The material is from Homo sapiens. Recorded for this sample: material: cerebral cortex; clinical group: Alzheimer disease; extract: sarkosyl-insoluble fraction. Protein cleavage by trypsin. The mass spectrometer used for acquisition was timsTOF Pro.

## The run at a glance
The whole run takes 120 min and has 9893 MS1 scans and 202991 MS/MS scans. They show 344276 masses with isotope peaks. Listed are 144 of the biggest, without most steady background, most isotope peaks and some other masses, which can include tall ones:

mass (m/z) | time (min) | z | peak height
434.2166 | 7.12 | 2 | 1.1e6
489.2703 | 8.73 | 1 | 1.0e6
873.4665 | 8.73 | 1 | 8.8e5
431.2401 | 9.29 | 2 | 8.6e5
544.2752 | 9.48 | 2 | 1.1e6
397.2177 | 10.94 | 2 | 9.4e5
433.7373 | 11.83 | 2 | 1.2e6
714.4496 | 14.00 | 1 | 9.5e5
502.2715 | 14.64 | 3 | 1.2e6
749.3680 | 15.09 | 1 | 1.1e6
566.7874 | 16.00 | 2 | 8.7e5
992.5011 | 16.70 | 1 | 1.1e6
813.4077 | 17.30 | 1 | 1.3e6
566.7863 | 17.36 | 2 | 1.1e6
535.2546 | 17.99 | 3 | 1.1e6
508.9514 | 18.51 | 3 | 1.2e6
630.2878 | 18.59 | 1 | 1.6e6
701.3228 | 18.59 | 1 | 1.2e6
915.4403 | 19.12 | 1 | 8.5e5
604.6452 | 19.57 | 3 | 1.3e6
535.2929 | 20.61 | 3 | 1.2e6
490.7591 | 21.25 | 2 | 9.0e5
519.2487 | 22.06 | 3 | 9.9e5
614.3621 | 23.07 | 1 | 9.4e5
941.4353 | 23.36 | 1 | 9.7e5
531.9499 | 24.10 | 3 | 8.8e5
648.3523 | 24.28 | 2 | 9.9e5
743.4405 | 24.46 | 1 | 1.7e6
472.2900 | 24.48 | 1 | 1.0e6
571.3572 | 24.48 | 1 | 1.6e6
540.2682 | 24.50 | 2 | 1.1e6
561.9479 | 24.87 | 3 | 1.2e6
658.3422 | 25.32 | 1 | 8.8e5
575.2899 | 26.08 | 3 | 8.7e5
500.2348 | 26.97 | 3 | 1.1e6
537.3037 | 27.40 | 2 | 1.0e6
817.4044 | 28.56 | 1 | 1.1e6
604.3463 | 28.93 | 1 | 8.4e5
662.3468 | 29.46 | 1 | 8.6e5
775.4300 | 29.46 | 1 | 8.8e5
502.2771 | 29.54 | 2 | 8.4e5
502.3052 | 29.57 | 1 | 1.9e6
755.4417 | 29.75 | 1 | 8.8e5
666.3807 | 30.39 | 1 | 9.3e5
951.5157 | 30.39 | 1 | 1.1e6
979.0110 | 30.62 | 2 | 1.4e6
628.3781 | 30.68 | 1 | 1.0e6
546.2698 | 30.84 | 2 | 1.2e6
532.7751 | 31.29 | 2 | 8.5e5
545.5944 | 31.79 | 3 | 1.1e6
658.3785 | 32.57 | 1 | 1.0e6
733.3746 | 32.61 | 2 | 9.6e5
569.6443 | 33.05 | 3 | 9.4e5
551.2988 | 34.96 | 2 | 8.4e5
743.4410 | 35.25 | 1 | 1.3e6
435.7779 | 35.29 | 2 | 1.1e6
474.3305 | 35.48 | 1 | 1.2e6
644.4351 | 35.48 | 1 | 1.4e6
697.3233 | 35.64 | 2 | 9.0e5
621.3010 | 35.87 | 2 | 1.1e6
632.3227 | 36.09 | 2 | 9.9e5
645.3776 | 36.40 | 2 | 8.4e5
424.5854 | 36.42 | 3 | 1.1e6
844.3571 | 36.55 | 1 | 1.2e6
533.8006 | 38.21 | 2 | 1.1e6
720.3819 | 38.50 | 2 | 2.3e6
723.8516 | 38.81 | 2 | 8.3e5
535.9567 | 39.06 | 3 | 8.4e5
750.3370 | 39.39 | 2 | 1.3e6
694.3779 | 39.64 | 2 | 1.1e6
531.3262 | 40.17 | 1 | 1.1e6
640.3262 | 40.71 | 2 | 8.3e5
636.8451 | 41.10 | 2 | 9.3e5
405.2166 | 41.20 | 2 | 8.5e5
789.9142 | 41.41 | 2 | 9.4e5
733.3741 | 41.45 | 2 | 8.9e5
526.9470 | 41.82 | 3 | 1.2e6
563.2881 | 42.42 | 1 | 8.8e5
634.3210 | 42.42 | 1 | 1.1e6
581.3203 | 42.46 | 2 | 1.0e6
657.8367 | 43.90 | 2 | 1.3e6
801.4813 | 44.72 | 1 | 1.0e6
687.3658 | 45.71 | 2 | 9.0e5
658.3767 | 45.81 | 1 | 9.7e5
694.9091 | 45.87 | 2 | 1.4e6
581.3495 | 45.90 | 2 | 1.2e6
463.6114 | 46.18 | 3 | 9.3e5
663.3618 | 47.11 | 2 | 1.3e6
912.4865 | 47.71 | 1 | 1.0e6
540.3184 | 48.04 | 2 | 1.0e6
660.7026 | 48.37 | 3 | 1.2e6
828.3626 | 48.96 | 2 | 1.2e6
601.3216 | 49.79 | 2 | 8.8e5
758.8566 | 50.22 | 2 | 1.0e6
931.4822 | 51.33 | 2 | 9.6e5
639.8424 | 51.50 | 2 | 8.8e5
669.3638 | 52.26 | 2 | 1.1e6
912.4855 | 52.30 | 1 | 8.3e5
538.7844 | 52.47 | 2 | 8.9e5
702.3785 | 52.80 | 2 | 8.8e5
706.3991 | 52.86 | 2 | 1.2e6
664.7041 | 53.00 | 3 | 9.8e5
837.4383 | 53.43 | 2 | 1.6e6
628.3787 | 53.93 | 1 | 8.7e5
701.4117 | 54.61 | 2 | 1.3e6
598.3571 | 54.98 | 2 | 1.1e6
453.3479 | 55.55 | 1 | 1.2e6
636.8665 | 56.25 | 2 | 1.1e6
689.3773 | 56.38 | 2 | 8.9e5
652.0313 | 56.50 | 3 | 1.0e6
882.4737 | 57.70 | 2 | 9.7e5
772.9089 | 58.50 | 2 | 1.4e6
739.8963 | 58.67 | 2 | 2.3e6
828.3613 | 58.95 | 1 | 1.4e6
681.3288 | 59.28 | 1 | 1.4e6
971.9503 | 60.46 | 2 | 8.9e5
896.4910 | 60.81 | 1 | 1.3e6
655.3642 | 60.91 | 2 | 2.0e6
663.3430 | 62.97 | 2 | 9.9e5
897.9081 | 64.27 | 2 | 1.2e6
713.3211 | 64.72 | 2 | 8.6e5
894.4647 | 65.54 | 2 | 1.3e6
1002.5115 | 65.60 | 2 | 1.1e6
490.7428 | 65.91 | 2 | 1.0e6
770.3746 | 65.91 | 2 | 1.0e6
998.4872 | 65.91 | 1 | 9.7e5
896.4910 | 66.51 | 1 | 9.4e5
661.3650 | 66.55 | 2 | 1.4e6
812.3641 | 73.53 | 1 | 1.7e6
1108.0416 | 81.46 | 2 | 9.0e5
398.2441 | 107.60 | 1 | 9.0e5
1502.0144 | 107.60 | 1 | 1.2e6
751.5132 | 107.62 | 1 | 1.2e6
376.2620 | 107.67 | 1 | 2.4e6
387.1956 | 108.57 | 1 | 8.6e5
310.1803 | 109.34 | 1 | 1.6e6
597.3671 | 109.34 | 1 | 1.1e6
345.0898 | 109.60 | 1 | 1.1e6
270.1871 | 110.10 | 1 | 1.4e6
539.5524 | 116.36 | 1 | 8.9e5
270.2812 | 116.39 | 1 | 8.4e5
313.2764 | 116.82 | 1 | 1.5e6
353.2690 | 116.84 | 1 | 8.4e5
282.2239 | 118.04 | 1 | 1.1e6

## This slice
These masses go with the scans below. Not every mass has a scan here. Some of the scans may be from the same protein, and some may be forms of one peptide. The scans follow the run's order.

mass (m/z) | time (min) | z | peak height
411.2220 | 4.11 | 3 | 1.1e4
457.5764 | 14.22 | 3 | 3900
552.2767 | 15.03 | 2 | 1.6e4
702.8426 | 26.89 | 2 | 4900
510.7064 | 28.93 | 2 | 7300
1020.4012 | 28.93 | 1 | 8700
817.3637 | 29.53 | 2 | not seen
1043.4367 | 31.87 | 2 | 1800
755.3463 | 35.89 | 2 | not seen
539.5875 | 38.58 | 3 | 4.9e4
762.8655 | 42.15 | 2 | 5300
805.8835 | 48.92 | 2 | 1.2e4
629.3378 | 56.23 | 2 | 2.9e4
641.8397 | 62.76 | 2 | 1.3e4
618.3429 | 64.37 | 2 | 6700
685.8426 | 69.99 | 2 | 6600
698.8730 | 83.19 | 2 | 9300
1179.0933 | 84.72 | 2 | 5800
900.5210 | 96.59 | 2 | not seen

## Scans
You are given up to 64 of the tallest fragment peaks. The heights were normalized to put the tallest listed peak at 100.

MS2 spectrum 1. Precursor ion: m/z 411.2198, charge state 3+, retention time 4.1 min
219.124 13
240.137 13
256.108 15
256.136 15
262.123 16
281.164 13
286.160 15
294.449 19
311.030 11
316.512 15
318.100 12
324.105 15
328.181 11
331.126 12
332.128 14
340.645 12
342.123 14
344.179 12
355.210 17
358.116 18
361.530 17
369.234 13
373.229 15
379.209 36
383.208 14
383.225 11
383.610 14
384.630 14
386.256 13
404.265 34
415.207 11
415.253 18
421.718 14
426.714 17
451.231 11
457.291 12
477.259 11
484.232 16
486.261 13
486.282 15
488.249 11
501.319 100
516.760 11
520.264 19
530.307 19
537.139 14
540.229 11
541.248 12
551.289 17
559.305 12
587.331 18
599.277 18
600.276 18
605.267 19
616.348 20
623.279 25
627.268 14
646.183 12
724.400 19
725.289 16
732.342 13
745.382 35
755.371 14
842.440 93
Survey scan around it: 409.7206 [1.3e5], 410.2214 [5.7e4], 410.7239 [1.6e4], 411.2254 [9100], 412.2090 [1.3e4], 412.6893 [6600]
Candidate peptides:
* NFKPEDPTRK: 0.99
From: Dynamin-3 (DNM3, Q9UQ16)
Fragment ions: 404.265 [y3+], 501.319 [y4+], 616.348 [y5+], 745.382 [y6+], 842.440 [y7+], 421.718 [y7++], 559.305 [y9++], 262.123 [b2+], 386.256 [y3-H2O+], 477.259 [y8-NH3++], 599.277 [b5-NH3+], 355.210 [int(PTR)]

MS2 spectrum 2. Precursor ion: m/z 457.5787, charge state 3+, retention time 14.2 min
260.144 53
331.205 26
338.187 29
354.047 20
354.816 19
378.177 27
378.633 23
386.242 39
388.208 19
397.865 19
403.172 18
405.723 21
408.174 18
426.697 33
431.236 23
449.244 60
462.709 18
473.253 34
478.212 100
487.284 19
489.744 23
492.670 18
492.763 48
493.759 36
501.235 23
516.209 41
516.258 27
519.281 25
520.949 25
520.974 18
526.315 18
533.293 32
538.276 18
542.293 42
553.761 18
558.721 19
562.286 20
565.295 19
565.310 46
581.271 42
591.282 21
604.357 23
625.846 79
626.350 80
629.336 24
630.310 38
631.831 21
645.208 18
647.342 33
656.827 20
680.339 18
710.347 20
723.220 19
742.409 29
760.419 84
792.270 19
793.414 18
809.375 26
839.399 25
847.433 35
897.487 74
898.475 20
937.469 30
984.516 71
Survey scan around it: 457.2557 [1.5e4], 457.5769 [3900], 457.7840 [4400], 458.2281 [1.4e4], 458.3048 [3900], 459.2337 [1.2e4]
Candidate peptides:
* C(pam)IVSHLQDEKK: 0.99
From: Laminin subunit beta-2 (LAMB2, P55268)
Fragment ions: 519.281 [y4+], 260.144 [y4++], 647.342 [y5+], 760.419 [y6+], 897.487 [y7+], 449.244 [y7++], 984.516 [y8+], 492.763 [y8++], 542.293 [y9++], 386.242 [y3-H2O+], 629.336 [y5-H2O+], 630.310 [y5-NH3+], 742.409 [y6-H2O+], 533.293 [y9-H2O++], 338.187 [int(SHL)], 501.235 [int(QDEK)]

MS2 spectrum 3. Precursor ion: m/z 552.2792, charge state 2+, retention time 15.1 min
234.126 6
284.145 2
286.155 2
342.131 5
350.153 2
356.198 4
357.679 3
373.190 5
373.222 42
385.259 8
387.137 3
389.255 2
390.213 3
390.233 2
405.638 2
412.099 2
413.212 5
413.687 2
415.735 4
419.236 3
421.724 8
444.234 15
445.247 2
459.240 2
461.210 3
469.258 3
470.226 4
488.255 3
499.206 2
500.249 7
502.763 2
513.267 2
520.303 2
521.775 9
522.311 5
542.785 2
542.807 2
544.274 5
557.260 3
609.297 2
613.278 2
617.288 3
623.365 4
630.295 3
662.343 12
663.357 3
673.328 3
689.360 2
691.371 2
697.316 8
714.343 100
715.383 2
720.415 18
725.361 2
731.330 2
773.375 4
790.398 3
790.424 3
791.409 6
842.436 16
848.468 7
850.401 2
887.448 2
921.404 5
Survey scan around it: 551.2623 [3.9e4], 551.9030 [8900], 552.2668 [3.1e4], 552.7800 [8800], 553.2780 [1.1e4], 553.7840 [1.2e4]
Against scan 1, this peptide measures about 128.09 Da lighter. Moved by the same mass, divided by the ion's charge: that scan's y4+ to 373.222 (y3+ here), y5+ to 488.255 (y4+ here), y6+ to 617.288 (y5+ here), y7+ to 714.343 (y6+ here), y7++ to 357.679 (y6++ here).
Candidate peptides:
* NFKPEDPTR: 0.99
From: Dynamin-3 (DNM3, Q9UQ16)
Fragment ions: 373.222 [y3+], 488.255 [y4+], 617.288 [y5+], 714.343 [y6+], 357.679 [y6++], 842.436 [y7+], 421.724 [y7++], 390.213 [b3+], 731.330 [b6+], 356.198 [y3-NH3+], 697.316 [y6-NH3+], 413.212 [y7-NH3++], 373.190 [b3-NH3+], 469.258 [b4-H2O+], 234.126 [a2+], 342.131 [int(PED)], 470.226 [int(KPED)]

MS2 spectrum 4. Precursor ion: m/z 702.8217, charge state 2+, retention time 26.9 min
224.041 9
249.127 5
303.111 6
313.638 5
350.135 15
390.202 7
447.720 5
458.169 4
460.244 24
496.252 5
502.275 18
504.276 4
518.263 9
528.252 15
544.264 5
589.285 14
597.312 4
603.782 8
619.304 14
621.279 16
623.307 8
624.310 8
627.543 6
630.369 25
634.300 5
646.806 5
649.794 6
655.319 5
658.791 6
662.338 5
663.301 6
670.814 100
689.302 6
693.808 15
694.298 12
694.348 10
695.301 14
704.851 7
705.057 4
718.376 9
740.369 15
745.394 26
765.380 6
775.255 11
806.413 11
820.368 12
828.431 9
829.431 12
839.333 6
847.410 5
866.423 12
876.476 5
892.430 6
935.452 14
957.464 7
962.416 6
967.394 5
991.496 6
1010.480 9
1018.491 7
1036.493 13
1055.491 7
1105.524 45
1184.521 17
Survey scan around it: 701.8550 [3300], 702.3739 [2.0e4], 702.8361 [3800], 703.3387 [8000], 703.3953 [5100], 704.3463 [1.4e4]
Candidate peptides:
* YGEYM(ox)DKNNVR: 0.99
From: Single-stranded DNA-binding protein, mitochondrial (SSBP1, Q04837)
Fragment ions: 502.275 [y4+], 630.369 [y5+], 745.394 [y6+], 892.430 [y7+], 1055.491 [y8+], 528.252 [y8++], 1184.521 [y9+], 621.279 [y10++], 350.135 [b3+], 775.255 [b6+], 828.431 [y7-CH4SO+], 991.496 [y8-CH4SO+], 496.252 [y8-CH4SO++], 589.285 [y10-CH4SO++], 670.814 [prec-CH4SO++], 693.808 [prec-H2O++], 694.298 [prec-NH3++]

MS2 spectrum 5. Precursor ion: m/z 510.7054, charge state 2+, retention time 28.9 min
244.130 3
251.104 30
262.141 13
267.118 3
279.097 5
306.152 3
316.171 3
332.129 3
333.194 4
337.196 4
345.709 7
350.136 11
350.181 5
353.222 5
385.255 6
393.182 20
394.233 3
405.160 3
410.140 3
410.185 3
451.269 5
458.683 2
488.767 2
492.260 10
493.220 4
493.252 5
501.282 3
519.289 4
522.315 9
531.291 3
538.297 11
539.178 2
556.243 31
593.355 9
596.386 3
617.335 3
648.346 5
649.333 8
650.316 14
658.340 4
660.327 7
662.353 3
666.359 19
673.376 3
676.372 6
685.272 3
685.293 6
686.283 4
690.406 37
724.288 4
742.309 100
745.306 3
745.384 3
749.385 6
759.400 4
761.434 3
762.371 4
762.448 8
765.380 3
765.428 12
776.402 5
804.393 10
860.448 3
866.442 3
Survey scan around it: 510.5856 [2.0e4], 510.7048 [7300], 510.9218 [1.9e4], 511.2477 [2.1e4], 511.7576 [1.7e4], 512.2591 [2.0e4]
Candidate peptides:
* DYGEYMDK: 0.99
From: Single-stranded DNA-binding protein, mitochondrial (SSBP1, Q04837)
Fragment ions: 262.141 [y2+], 393.182 [y3+], 556.243 [y4+], 685.293 [y5+], 742.309 [y6+], 279.097 [b2+], 244.130 [y2-H2O+], 724.288 [y6-H2O+], 251.104 [a2+], 350.136 [int(YGE)], 410.140 [int(YMD)], 539.178 [int(EYMD)]

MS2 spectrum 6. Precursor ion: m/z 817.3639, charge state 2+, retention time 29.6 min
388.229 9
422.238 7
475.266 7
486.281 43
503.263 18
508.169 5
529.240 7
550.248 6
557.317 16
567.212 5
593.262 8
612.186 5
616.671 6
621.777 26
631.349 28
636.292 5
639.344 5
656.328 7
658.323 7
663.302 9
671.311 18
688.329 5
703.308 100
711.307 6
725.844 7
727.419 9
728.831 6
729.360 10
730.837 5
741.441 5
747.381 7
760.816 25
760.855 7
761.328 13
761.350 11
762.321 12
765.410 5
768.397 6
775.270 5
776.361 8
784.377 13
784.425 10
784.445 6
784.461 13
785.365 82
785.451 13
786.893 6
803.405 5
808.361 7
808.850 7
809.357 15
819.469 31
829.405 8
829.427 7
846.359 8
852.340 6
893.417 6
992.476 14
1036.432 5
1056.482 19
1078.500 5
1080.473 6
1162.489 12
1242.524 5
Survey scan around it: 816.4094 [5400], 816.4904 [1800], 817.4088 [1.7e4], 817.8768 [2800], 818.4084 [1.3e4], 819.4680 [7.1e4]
Candidate peptides:
* IDYGEYM(ox)DKN(deam)NVR: 0.95
From: Single-stranded DNA-binding protein, mitochondrial (SSBP1, Q04837)
Fragment ions: 388.229 [y3+], 503.263 [y4+], 631.349 [y5+], 893.417 [y7+], 1056.482 [y8+], 593.262 [y9++], 1242.524 [y10+], 621.777 [y10++], 703.308 [y11++], 760.816 [y12++], 729.360 [y6-NH3+], 992.476 [y8-CH4SO+], 671.311 [y11-CH4SO++], 785.365 [prec-CH4SO++], 808.361 [prec-H2O++], 808.850 [prec-NH3++]

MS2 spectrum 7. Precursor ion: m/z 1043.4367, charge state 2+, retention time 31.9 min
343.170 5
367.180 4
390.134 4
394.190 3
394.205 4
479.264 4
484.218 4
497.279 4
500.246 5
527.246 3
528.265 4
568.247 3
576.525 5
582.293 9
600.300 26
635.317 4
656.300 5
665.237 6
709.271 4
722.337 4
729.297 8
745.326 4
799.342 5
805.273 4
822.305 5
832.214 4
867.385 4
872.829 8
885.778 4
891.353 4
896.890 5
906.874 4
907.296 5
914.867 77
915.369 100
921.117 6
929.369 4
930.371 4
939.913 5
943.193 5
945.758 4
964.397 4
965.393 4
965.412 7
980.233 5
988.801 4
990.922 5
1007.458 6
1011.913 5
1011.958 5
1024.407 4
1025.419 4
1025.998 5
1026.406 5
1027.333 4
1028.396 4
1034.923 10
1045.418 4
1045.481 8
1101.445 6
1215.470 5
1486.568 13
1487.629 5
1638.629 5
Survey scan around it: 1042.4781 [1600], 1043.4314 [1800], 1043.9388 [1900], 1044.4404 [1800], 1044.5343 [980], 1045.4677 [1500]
Candidate peptides:
* GTVPGSTPC(pam)DPNSGSC(pam)YC(pam)K: 0.90
From: Laminin subunit beta-2 (LAMB2, P55268)
Fragment ions: 484.218 [y3+], 1215.470 [y10+], 1486.568 [y12+], 914.867 [y16++], 964.397 [y17++], 600.300 [b7+], 394.205 [b5-H2O+], 582.293 [b7-H2O+], 1034.923 [prec-NH3++], 915.369 [y16++ 13C]

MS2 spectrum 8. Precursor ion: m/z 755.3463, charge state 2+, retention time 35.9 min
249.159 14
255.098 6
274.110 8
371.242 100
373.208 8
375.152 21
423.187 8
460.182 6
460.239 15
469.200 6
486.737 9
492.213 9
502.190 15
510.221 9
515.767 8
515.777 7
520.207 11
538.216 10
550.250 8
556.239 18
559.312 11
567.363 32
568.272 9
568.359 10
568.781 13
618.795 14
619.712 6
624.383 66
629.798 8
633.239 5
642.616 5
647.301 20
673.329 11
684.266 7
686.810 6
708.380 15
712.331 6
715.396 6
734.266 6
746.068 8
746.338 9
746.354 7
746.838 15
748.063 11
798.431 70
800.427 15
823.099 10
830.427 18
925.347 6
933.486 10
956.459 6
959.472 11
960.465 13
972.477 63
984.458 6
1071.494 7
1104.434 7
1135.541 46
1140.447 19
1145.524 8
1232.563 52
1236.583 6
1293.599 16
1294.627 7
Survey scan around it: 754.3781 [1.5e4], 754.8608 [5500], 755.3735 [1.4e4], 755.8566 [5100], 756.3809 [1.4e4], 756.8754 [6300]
Candidate peptides:
* SEGTYC(pam)C(pam)GPVPVR: 0.99
From: Protein-glutamine gamma-glutamyltransferase 2 (TGM2, P21980)
Fragment ions: 371.242 [y3+], 567.363 [y5+], 624.383 [y6+], 798.431 [y7+], 972.477 [y8+], 486.737 [y8++], 1135.541 [y9+], 568.272 [y9++], 1236.583 [y10+], 618.795 [y10++], 1293.599 [y11+], 647.301 [y11++], 375.152 [b4+], 538.216 [b5+], 520.207 [b5-H2O+], 510.221 [a5+], 746.338 [prec-H2O++], 746.838 [prec-NH3++]

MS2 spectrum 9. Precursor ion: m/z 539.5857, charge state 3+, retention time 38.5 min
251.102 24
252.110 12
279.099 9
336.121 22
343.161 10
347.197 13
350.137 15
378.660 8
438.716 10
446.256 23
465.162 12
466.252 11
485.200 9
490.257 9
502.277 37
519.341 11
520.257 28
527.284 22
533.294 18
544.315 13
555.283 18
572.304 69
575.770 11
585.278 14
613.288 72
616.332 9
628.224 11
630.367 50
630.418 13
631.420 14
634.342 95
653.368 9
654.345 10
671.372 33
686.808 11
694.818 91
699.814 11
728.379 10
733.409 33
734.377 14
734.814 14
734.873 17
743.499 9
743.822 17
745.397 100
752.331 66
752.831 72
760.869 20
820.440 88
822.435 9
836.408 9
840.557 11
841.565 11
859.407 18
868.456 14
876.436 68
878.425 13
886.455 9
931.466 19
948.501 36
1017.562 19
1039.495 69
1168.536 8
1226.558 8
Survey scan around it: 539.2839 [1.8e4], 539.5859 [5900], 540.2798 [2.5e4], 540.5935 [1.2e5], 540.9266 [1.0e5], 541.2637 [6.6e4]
Relative to scan 6, this peptide measures about 16.98 Da lighter. Shifted by that mass, divided by the ion's charge: that scan's y7+ to 876.436, y8+ to 1039.495, y10++ to 613.288, y11++ to 694.818, y12++ to 752.331.
Candidate peptides:
* IDYGEYMDKNNVR: 0.99
From: Single-stranded DNA-binding protein, mitochondrial (SSBP1, Q04837)
Fragment ions: 502.277 [y4+], 630.367 [y5+], 745.397 [y6+], 876.436 [y7+], 438.716 [y7++], 1039.495 [y8+], 520.257 [y8++], 1168.536 [y9+], 613.288 [y10++], 694.818 [y11++], 752.331 [y12++], 728.379 [y6-NH3+], 859.407 [y7-NH3+], 575.770 [y9-H2O++], 743.822 [y12-NH3++], 336.121 [int(DYG)], 350.137 [int(YGE)], 465.162 [int(DYGE)], 752.831 [y12++ 13C]
Another precursor seems to contribute: TKENVVQSVTSVAEK, 3+, precursor 540.29. Ions: 533.294 [y5+], 572.304 [b5+], 634.342 [y6+], 671.372 [b6+], 733.409 [y7+], 820.440 [y8+], 948.501 [y9+]

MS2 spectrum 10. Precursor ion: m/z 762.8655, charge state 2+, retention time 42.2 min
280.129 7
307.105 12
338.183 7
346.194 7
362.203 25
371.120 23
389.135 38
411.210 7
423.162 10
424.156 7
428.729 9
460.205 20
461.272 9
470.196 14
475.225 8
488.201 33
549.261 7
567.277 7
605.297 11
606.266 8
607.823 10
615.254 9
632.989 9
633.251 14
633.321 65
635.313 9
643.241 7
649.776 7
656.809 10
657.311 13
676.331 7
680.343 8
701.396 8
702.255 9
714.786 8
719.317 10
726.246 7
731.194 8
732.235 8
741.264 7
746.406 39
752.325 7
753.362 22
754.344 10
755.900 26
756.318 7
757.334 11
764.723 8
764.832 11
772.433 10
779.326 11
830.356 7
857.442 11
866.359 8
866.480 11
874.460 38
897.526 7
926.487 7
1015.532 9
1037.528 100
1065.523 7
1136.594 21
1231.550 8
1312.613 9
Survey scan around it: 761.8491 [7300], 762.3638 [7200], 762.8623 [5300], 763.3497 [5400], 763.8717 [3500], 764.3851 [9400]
Candidate peptides:
* GDSEVYQLGDVSQK: 0.99
From: Single-stranded DNA-binding protein, mitochondrial (SSBP1, Q04837)
Fragment ions: 362.203 [y3+], 461.272 [y4+], 633.321 [y6+], 746.406 [y7+], 874.460 [y8+], 1037.528 [y9+], 1136.594 [y10+], 389.135 [b4+], 488.201 [b5+], 779.326 [b7+], 857.442 [y8-NH3+], 428.729 [y8-H2O++], 371.120 [b4-H2O+], 470.196 [b5-H2O+], 633.251 [b6-H2O+], 460.205 [a5+], 754.344 [prec-NH3++]

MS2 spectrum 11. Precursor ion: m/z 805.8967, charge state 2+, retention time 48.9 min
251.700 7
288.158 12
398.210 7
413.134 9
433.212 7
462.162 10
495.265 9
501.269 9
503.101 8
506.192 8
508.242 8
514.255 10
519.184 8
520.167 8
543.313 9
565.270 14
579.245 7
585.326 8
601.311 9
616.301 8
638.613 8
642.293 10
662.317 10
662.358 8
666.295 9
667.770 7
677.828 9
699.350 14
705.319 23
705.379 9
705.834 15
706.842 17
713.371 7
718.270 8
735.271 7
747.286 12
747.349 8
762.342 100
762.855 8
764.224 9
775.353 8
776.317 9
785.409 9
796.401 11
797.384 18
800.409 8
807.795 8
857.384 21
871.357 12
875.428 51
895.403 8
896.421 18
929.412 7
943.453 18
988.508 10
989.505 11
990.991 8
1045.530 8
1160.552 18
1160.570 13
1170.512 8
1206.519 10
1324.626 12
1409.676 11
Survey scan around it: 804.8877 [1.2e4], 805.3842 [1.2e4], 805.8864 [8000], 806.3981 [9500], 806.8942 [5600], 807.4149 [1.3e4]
Candidate peptides:
* TVSYN(deam)GILGPEC(pam)GTK: 0.98
From: Protein-glutamine gamma-glutamyltransferase 2 (TGM2, P21980)
Fragment ions: 705.319 [y6+], 762.342 [y7+], 875.428 [y8+], 988.508 [y9+], 1045.530 [y10+], 1160.570 [y11+], 662.317 [y12++], 705.834 [y13++], 288.158 [b3+], 514.255 [y10-H2O++], 433.212 [b4-H2O+], 797.384 [prec-NH3++], 462.162 [int(EC(pam)GT)], 989.505 [y9+ 13C]

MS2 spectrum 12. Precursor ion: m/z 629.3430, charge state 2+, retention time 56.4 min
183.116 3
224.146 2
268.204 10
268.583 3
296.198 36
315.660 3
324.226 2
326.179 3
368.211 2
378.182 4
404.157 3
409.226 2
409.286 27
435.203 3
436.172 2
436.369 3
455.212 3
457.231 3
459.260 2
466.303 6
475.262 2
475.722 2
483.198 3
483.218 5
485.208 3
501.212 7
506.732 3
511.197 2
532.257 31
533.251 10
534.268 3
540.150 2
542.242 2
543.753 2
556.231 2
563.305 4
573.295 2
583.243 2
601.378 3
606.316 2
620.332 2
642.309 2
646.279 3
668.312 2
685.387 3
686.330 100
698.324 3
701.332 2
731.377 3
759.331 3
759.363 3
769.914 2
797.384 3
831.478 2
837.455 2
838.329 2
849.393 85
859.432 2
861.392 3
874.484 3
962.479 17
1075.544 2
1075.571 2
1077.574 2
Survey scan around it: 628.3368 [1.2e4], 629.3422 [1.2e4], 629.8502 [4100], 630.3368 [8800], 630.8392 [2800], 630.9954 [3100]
Candidate peptides:
* (+26)-GVLLYGPPGC(pam)GK: 0.90
From: Outer mitochondrial transmembrane helix translocase (ATAD1, Q8NBU5)
Fragment ions: 378.182 [y3+], 435.203 [y4+], 532.257 [y5+], 686.330 [y7+], 849.393 [y8+], 962.479 [y9+], 1075.571 [y10+], 183.116 [b2+], 296.198 [b3+], 409.286 [b4+], 268.204 [a3+], 620.332 [prec-H2O++]

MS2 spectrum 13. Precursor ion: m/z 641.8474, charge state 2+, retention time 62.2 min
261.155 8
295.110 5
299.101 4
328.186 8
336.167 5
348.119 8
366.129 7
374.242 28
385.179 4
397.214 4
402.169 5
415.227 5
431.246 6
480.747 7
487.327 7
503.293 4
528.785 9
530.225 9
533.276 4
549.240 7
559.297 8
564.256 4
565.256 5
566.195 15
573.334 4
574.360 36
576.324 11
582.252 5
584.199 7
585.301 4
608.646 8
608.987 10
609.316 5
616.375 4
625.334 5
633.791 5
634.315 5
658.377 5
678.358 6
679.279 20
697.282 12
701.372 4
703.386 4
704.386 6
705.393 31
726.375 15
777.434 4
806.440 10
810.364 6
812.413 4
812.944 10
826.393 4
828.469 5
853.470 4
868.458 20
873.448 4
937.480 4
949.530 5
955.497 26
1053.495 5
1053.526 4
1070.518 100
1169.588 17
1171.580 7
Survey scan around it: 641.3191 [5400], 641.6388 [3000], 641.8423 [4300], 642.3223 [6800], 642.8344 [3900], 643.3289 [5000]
Candidate peptides:
* LVDSYMSIINK: 0.99
From: Dynamin-3 (DNM3, Q9UQ16)
Fragment ions: 261.155 [y2+], 374.242 [y3+], 487.327 [y4+], 574.360 [y5+], 705.393 [y6+], 868.458 [y7+], 955.497 [y8+], 1070.518 [y9+], 1169.588 [y10+], 585.301 [y10++], 328.186 [b3+], 937.480 [y8-H2O+], 1053.495 [y9-NH3+], 397.214 [b4-H2O+], 295.110 [int(YM)], 348.119 [int(DSY-H2O)], 366.129 [int(DSY)]

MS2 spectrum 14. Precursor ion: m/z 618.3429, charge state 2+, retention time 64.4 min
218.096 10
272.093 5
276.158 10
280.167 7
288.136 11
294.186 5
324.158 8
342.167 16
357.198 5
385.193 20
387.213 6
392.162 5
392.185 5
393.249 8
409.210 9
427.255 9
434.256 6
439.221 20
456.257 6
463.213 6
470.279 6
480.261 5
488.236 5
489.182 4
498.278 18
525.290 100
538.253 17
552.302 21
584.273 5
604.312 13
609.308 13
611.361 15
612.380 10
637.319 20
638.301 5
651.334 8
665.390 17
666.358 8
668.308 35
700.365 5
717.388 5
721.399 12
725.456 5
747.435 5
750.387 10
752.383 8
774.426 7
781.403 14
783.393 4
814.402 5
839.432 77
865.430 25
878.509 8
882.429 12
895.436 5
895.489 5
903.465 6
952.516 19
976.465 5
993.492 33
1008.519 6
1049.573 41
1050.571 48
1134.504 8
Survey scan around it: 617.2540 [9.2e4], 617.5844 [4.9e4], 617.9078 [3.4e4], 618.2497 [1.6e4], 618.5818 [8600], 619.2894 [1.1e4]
Candidate peptides:
* SVPLC(pam)ILYEK: 0.99
From: Protein-glutamine gamma-glutamyltransferase 2 (TGM2, P21980)
Fragment ions: 276.158 [y2+], 439.221 [y3+], 552.302 [y4+], 665.390 [y5+], 839.432 [y6+], 952.516 [y7+], 1049.573 [y8+], 525.290 [y8++], 666.358 [b6-H2O+], 385.193 [int(PLC(pam))], 498.278 [int(PLC(pam)I)], 611.361 [int(PLC(pam)IL)], 774.426 [int(PLC(pam)ILY)], 1050.571 [y8+ 13C]

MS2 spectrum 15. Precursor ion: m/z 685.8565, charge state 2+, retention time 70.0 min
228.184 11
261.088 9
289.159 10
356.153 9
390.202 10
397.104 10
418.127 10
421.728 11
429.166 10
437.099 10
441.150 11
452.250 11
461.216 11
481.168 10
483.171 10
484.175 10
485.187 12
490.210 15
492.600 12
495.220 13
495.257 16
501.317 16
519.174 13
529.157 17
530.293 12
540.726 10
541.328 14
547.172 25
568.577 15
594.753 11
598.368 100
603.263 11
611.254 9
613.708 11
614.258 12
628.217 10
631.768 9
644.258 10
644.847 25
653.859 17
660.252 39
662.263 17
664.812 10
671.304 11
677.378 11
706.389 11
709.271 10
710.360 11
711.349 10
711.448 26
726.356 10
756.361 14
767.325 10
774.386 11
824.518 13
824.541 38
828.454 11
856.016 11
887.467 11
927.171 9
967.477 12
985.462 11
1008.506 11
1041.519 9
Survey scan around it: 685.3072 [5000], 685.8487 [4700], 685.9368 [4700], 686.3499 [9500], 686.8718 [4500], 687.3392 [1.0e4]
Candidate peptides:
* (fo)-EMEELIPLVNR: 0.85
* anything else: 0.15
From: Dynamin-3 (DNM3, Q9UQ16)
Fragment ions: 289.159 [y2+], 501.317 [y4+], 598.368 [y5+], 711.448 [y6+], 824.541 [y7+], 418.127 [b3+], 547.172 [b4+], 660.252 [b5+], 529.157 [b4-H2O+], 261.088 [a2+], 519.174 [a4+]

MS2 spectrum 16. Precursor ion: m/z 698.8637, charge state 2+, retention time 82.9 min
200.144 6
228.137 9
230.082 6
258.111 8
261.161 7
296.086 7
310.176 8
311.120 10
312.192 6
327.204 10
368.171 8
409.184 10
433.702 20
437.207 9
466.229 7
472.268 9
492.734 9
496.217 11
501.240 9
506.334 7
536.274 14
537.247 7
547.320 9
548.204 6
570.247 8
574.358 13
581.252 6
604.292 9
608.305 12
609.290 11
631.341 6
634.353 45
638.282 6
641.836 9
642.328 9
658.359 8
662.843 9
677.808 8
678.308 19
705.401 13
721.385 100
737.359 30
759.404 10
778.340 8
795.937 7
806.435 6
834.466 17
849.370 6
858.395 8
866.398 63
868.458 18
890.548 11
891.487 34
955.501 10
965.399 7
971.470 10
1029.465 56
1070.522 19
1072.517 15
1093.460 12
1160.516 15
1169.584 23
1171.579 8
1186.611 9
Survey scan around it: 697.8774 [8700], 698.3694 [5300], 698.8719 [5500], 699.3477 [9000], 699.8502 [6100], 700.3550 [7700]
Against scan 13, the neutral mass is about 114.03 Da heavier. Recurring here: that scan's y5+, y6+, y7+, y8+, y9+ and y10+.
Candidate peptides:
* NLVDSYMSIINK: 0.90
From: Dynamin-3 (DNM3, Q9UQ16)
Fragment ions: 574.358 [y5+], 705.401 [y6+], 868.458 [y7+], 955.501 [y8+], 1070.522 [y9+], 1169.584 [y10+], 641.836 [y11++], 228.137 [b2+], 327.204 [b3+], 310.176 [b3-NH3+]
Another precursor seems to contribute: AGAFC(pam)LSEDAGLGISSTASLR, 3+, precursor 699.68. Ions: 547.320 [y5+], 634.353 [y6+], 721.385 [y7+], 834.466 [y8+], 891.487 [y9+], 1093.460 [b11+]

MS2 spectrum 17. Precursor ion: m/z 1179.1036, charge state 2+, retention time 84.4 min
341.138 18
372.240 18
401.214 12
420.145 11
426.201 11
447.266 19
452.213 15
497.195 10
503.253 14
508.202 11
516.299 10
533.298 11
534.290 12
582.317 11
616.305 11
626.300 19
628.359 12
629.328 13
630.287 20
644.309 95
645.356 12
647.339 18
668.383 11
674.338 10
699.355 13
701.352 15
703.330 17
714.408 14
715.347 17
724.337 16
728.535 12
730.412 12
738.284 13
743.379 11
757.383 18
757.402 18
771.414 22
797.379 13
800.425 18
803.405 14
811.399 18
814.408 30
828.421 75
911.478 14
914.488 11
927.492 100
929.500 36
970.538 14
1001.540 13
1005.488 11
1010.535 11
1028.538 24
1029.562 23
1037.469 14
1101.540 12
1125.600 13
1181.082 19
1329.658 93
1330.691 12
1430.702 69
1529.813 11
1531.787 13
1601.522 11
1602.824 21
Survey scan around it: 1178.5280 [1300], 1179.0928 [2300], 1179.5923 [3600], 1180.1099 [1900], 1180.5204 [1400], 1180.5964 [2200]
Candidate peptides:
* ENC(pam)LILAVTPANTDLANSDALK: 0.90
From: Dynamin-3 (DNM3, Q9UQ16)
Fragment ions: 533.298 [y5+], 647.339 [y6+], 1329.658 [y13+], 1430.702 [y14+], 970.538 [y19++], 644.309 [b5+], 757.383 [b6+], 828.421 [b7+], 927.492 [b8+], 1028.538 [b9+], 1125.600 [b10+], 629.328 [y6-H2O+], 701.352 [y7-NH3+], 626.300 [b5-H2O+], 811.399 [b7-NH3+], 1010.535 [b9-H2O+], 800.425 [a7+]

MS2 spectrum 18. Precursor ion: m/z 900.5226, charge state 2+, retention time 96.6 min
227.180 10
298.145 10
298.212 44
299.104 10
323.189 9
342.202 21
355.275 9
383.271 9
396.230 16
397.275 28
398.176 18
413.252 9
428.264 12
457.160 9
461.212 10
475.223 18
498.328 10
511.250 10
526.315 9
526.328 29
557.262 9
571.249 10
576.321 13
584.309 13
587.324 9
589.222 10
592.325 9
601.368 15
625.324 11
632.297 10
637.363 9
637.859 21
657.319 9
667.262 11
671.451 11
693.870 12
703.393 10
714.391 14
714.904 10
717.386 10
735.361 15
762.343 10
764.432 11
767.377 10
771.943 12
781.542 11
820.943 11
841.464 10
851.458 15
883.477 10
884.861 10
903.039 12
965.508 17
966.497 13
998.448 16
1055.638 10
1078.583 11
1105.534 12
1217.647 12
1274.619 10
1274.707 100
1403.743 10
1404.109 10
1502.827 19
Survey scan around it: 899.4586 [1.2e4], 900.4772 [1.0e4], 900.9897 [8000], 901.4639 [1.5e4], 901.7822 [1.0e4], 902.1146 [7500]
Candidate peptides:
* ALLVEPVINSYLLAER: 0.99
From: Protein-glutamine gamma-glutamyltransferase 2 (TGM2, P21980)
Fragment ions: 601.368 [y5+], 764.432 [y6+], 851.458 [y7+], 965.508 [y8+], 1078.583 [y9+], 1274.707 [y11+], 637.859 [y11++], 1403.743 [y12+], 1502.827 [y13+], 298.212 [b3+], 397.275 [b4+], 526.328 [b5+], 693.870 [y12-NH3++], 498.328 [a5+], 342.202 [int(LVE)]

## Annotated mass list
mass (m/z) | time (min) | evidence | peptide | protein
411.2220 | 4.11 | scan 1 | NFKPEDPTRK | DNM3
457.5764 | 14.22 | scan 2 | C(pam)IVSHLQDEKK | LAMB2
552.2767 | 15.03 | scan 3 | NFKPEDPTR | DNM3
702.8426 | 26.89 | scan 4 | YGEYM(ox)DKNNVR | SSBP1
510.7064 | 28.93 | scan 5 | DYGEYMDK | SSBP1
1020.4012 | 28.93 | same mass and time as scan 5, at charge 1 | DYGEYMDK | SSBP1
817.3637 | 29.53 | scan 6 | IDYGEYM(ox)DKN(deam)NVR | SSBP1
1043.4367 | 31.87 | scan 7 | GTVPGSTPC(pam)DPNSGSC(pam)YC(pam)K | LAMB2
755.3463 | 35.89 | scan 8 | SEGTYC(pam)C(pam)GPVPVR | TGM2
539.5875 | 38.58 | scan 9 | IDYGEYMDKNNVR | SSBP1
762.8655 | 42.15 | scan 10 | GDSEVYQLGDVSQK | SSBP1
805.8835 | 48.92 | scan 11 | TVSYN(deam)GILGPEC(pam)GTK | TGM2
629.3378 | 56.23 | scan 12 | (+26)-GVLLYGPPGC(pam)GK | ATAD1
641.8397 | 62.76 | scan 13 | LVDSYMSIINK | DNM3
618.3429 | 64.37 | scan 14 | SVPLC(pam)ILYEK | TGM2
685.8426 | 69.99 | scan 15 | (fo)-EMEELIPLVNR | DNM3
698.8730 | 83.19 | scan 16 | NLVDSYMSIINK | DNM3
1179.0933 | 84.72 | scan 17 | ENC(pam)LILAVTPANTDLANSDALK | DNM3
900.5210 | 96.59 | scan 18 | ALLVEPVINSYLLAER | TGM2

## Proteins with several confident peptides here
- Scans 1, 3, 13, 15, 16 and 17: 6 peptides of Dynamin-3 (DNM3, Q9UQ16). These scans cover residues 5-15, 167-188, 316-325 and 664-675 of its 869 residues.
- Scans 2 and 7: 2 peptides of Laminin subunit beta-2 (LAMB2, P55268). These scans cover residues 77-87 and 476-494 of its 1798 residues.
- Scans 4, 5, 6, 9 and 10: 4 peptides of Single-stranded DNA-binding protein, mitochondrial (SSBP1, Q04837). These scans cover residues 68-81 and 114-126 of its 148 residues.
- Scans 8, 11, 14 and 18: 4 peptides of Protein-glutamine gamma-glutamyltransferase 2 (TGM2, P21980). These scans cover residues 365-377, 513-527, 541-550 and 565-580 of its 687 residues.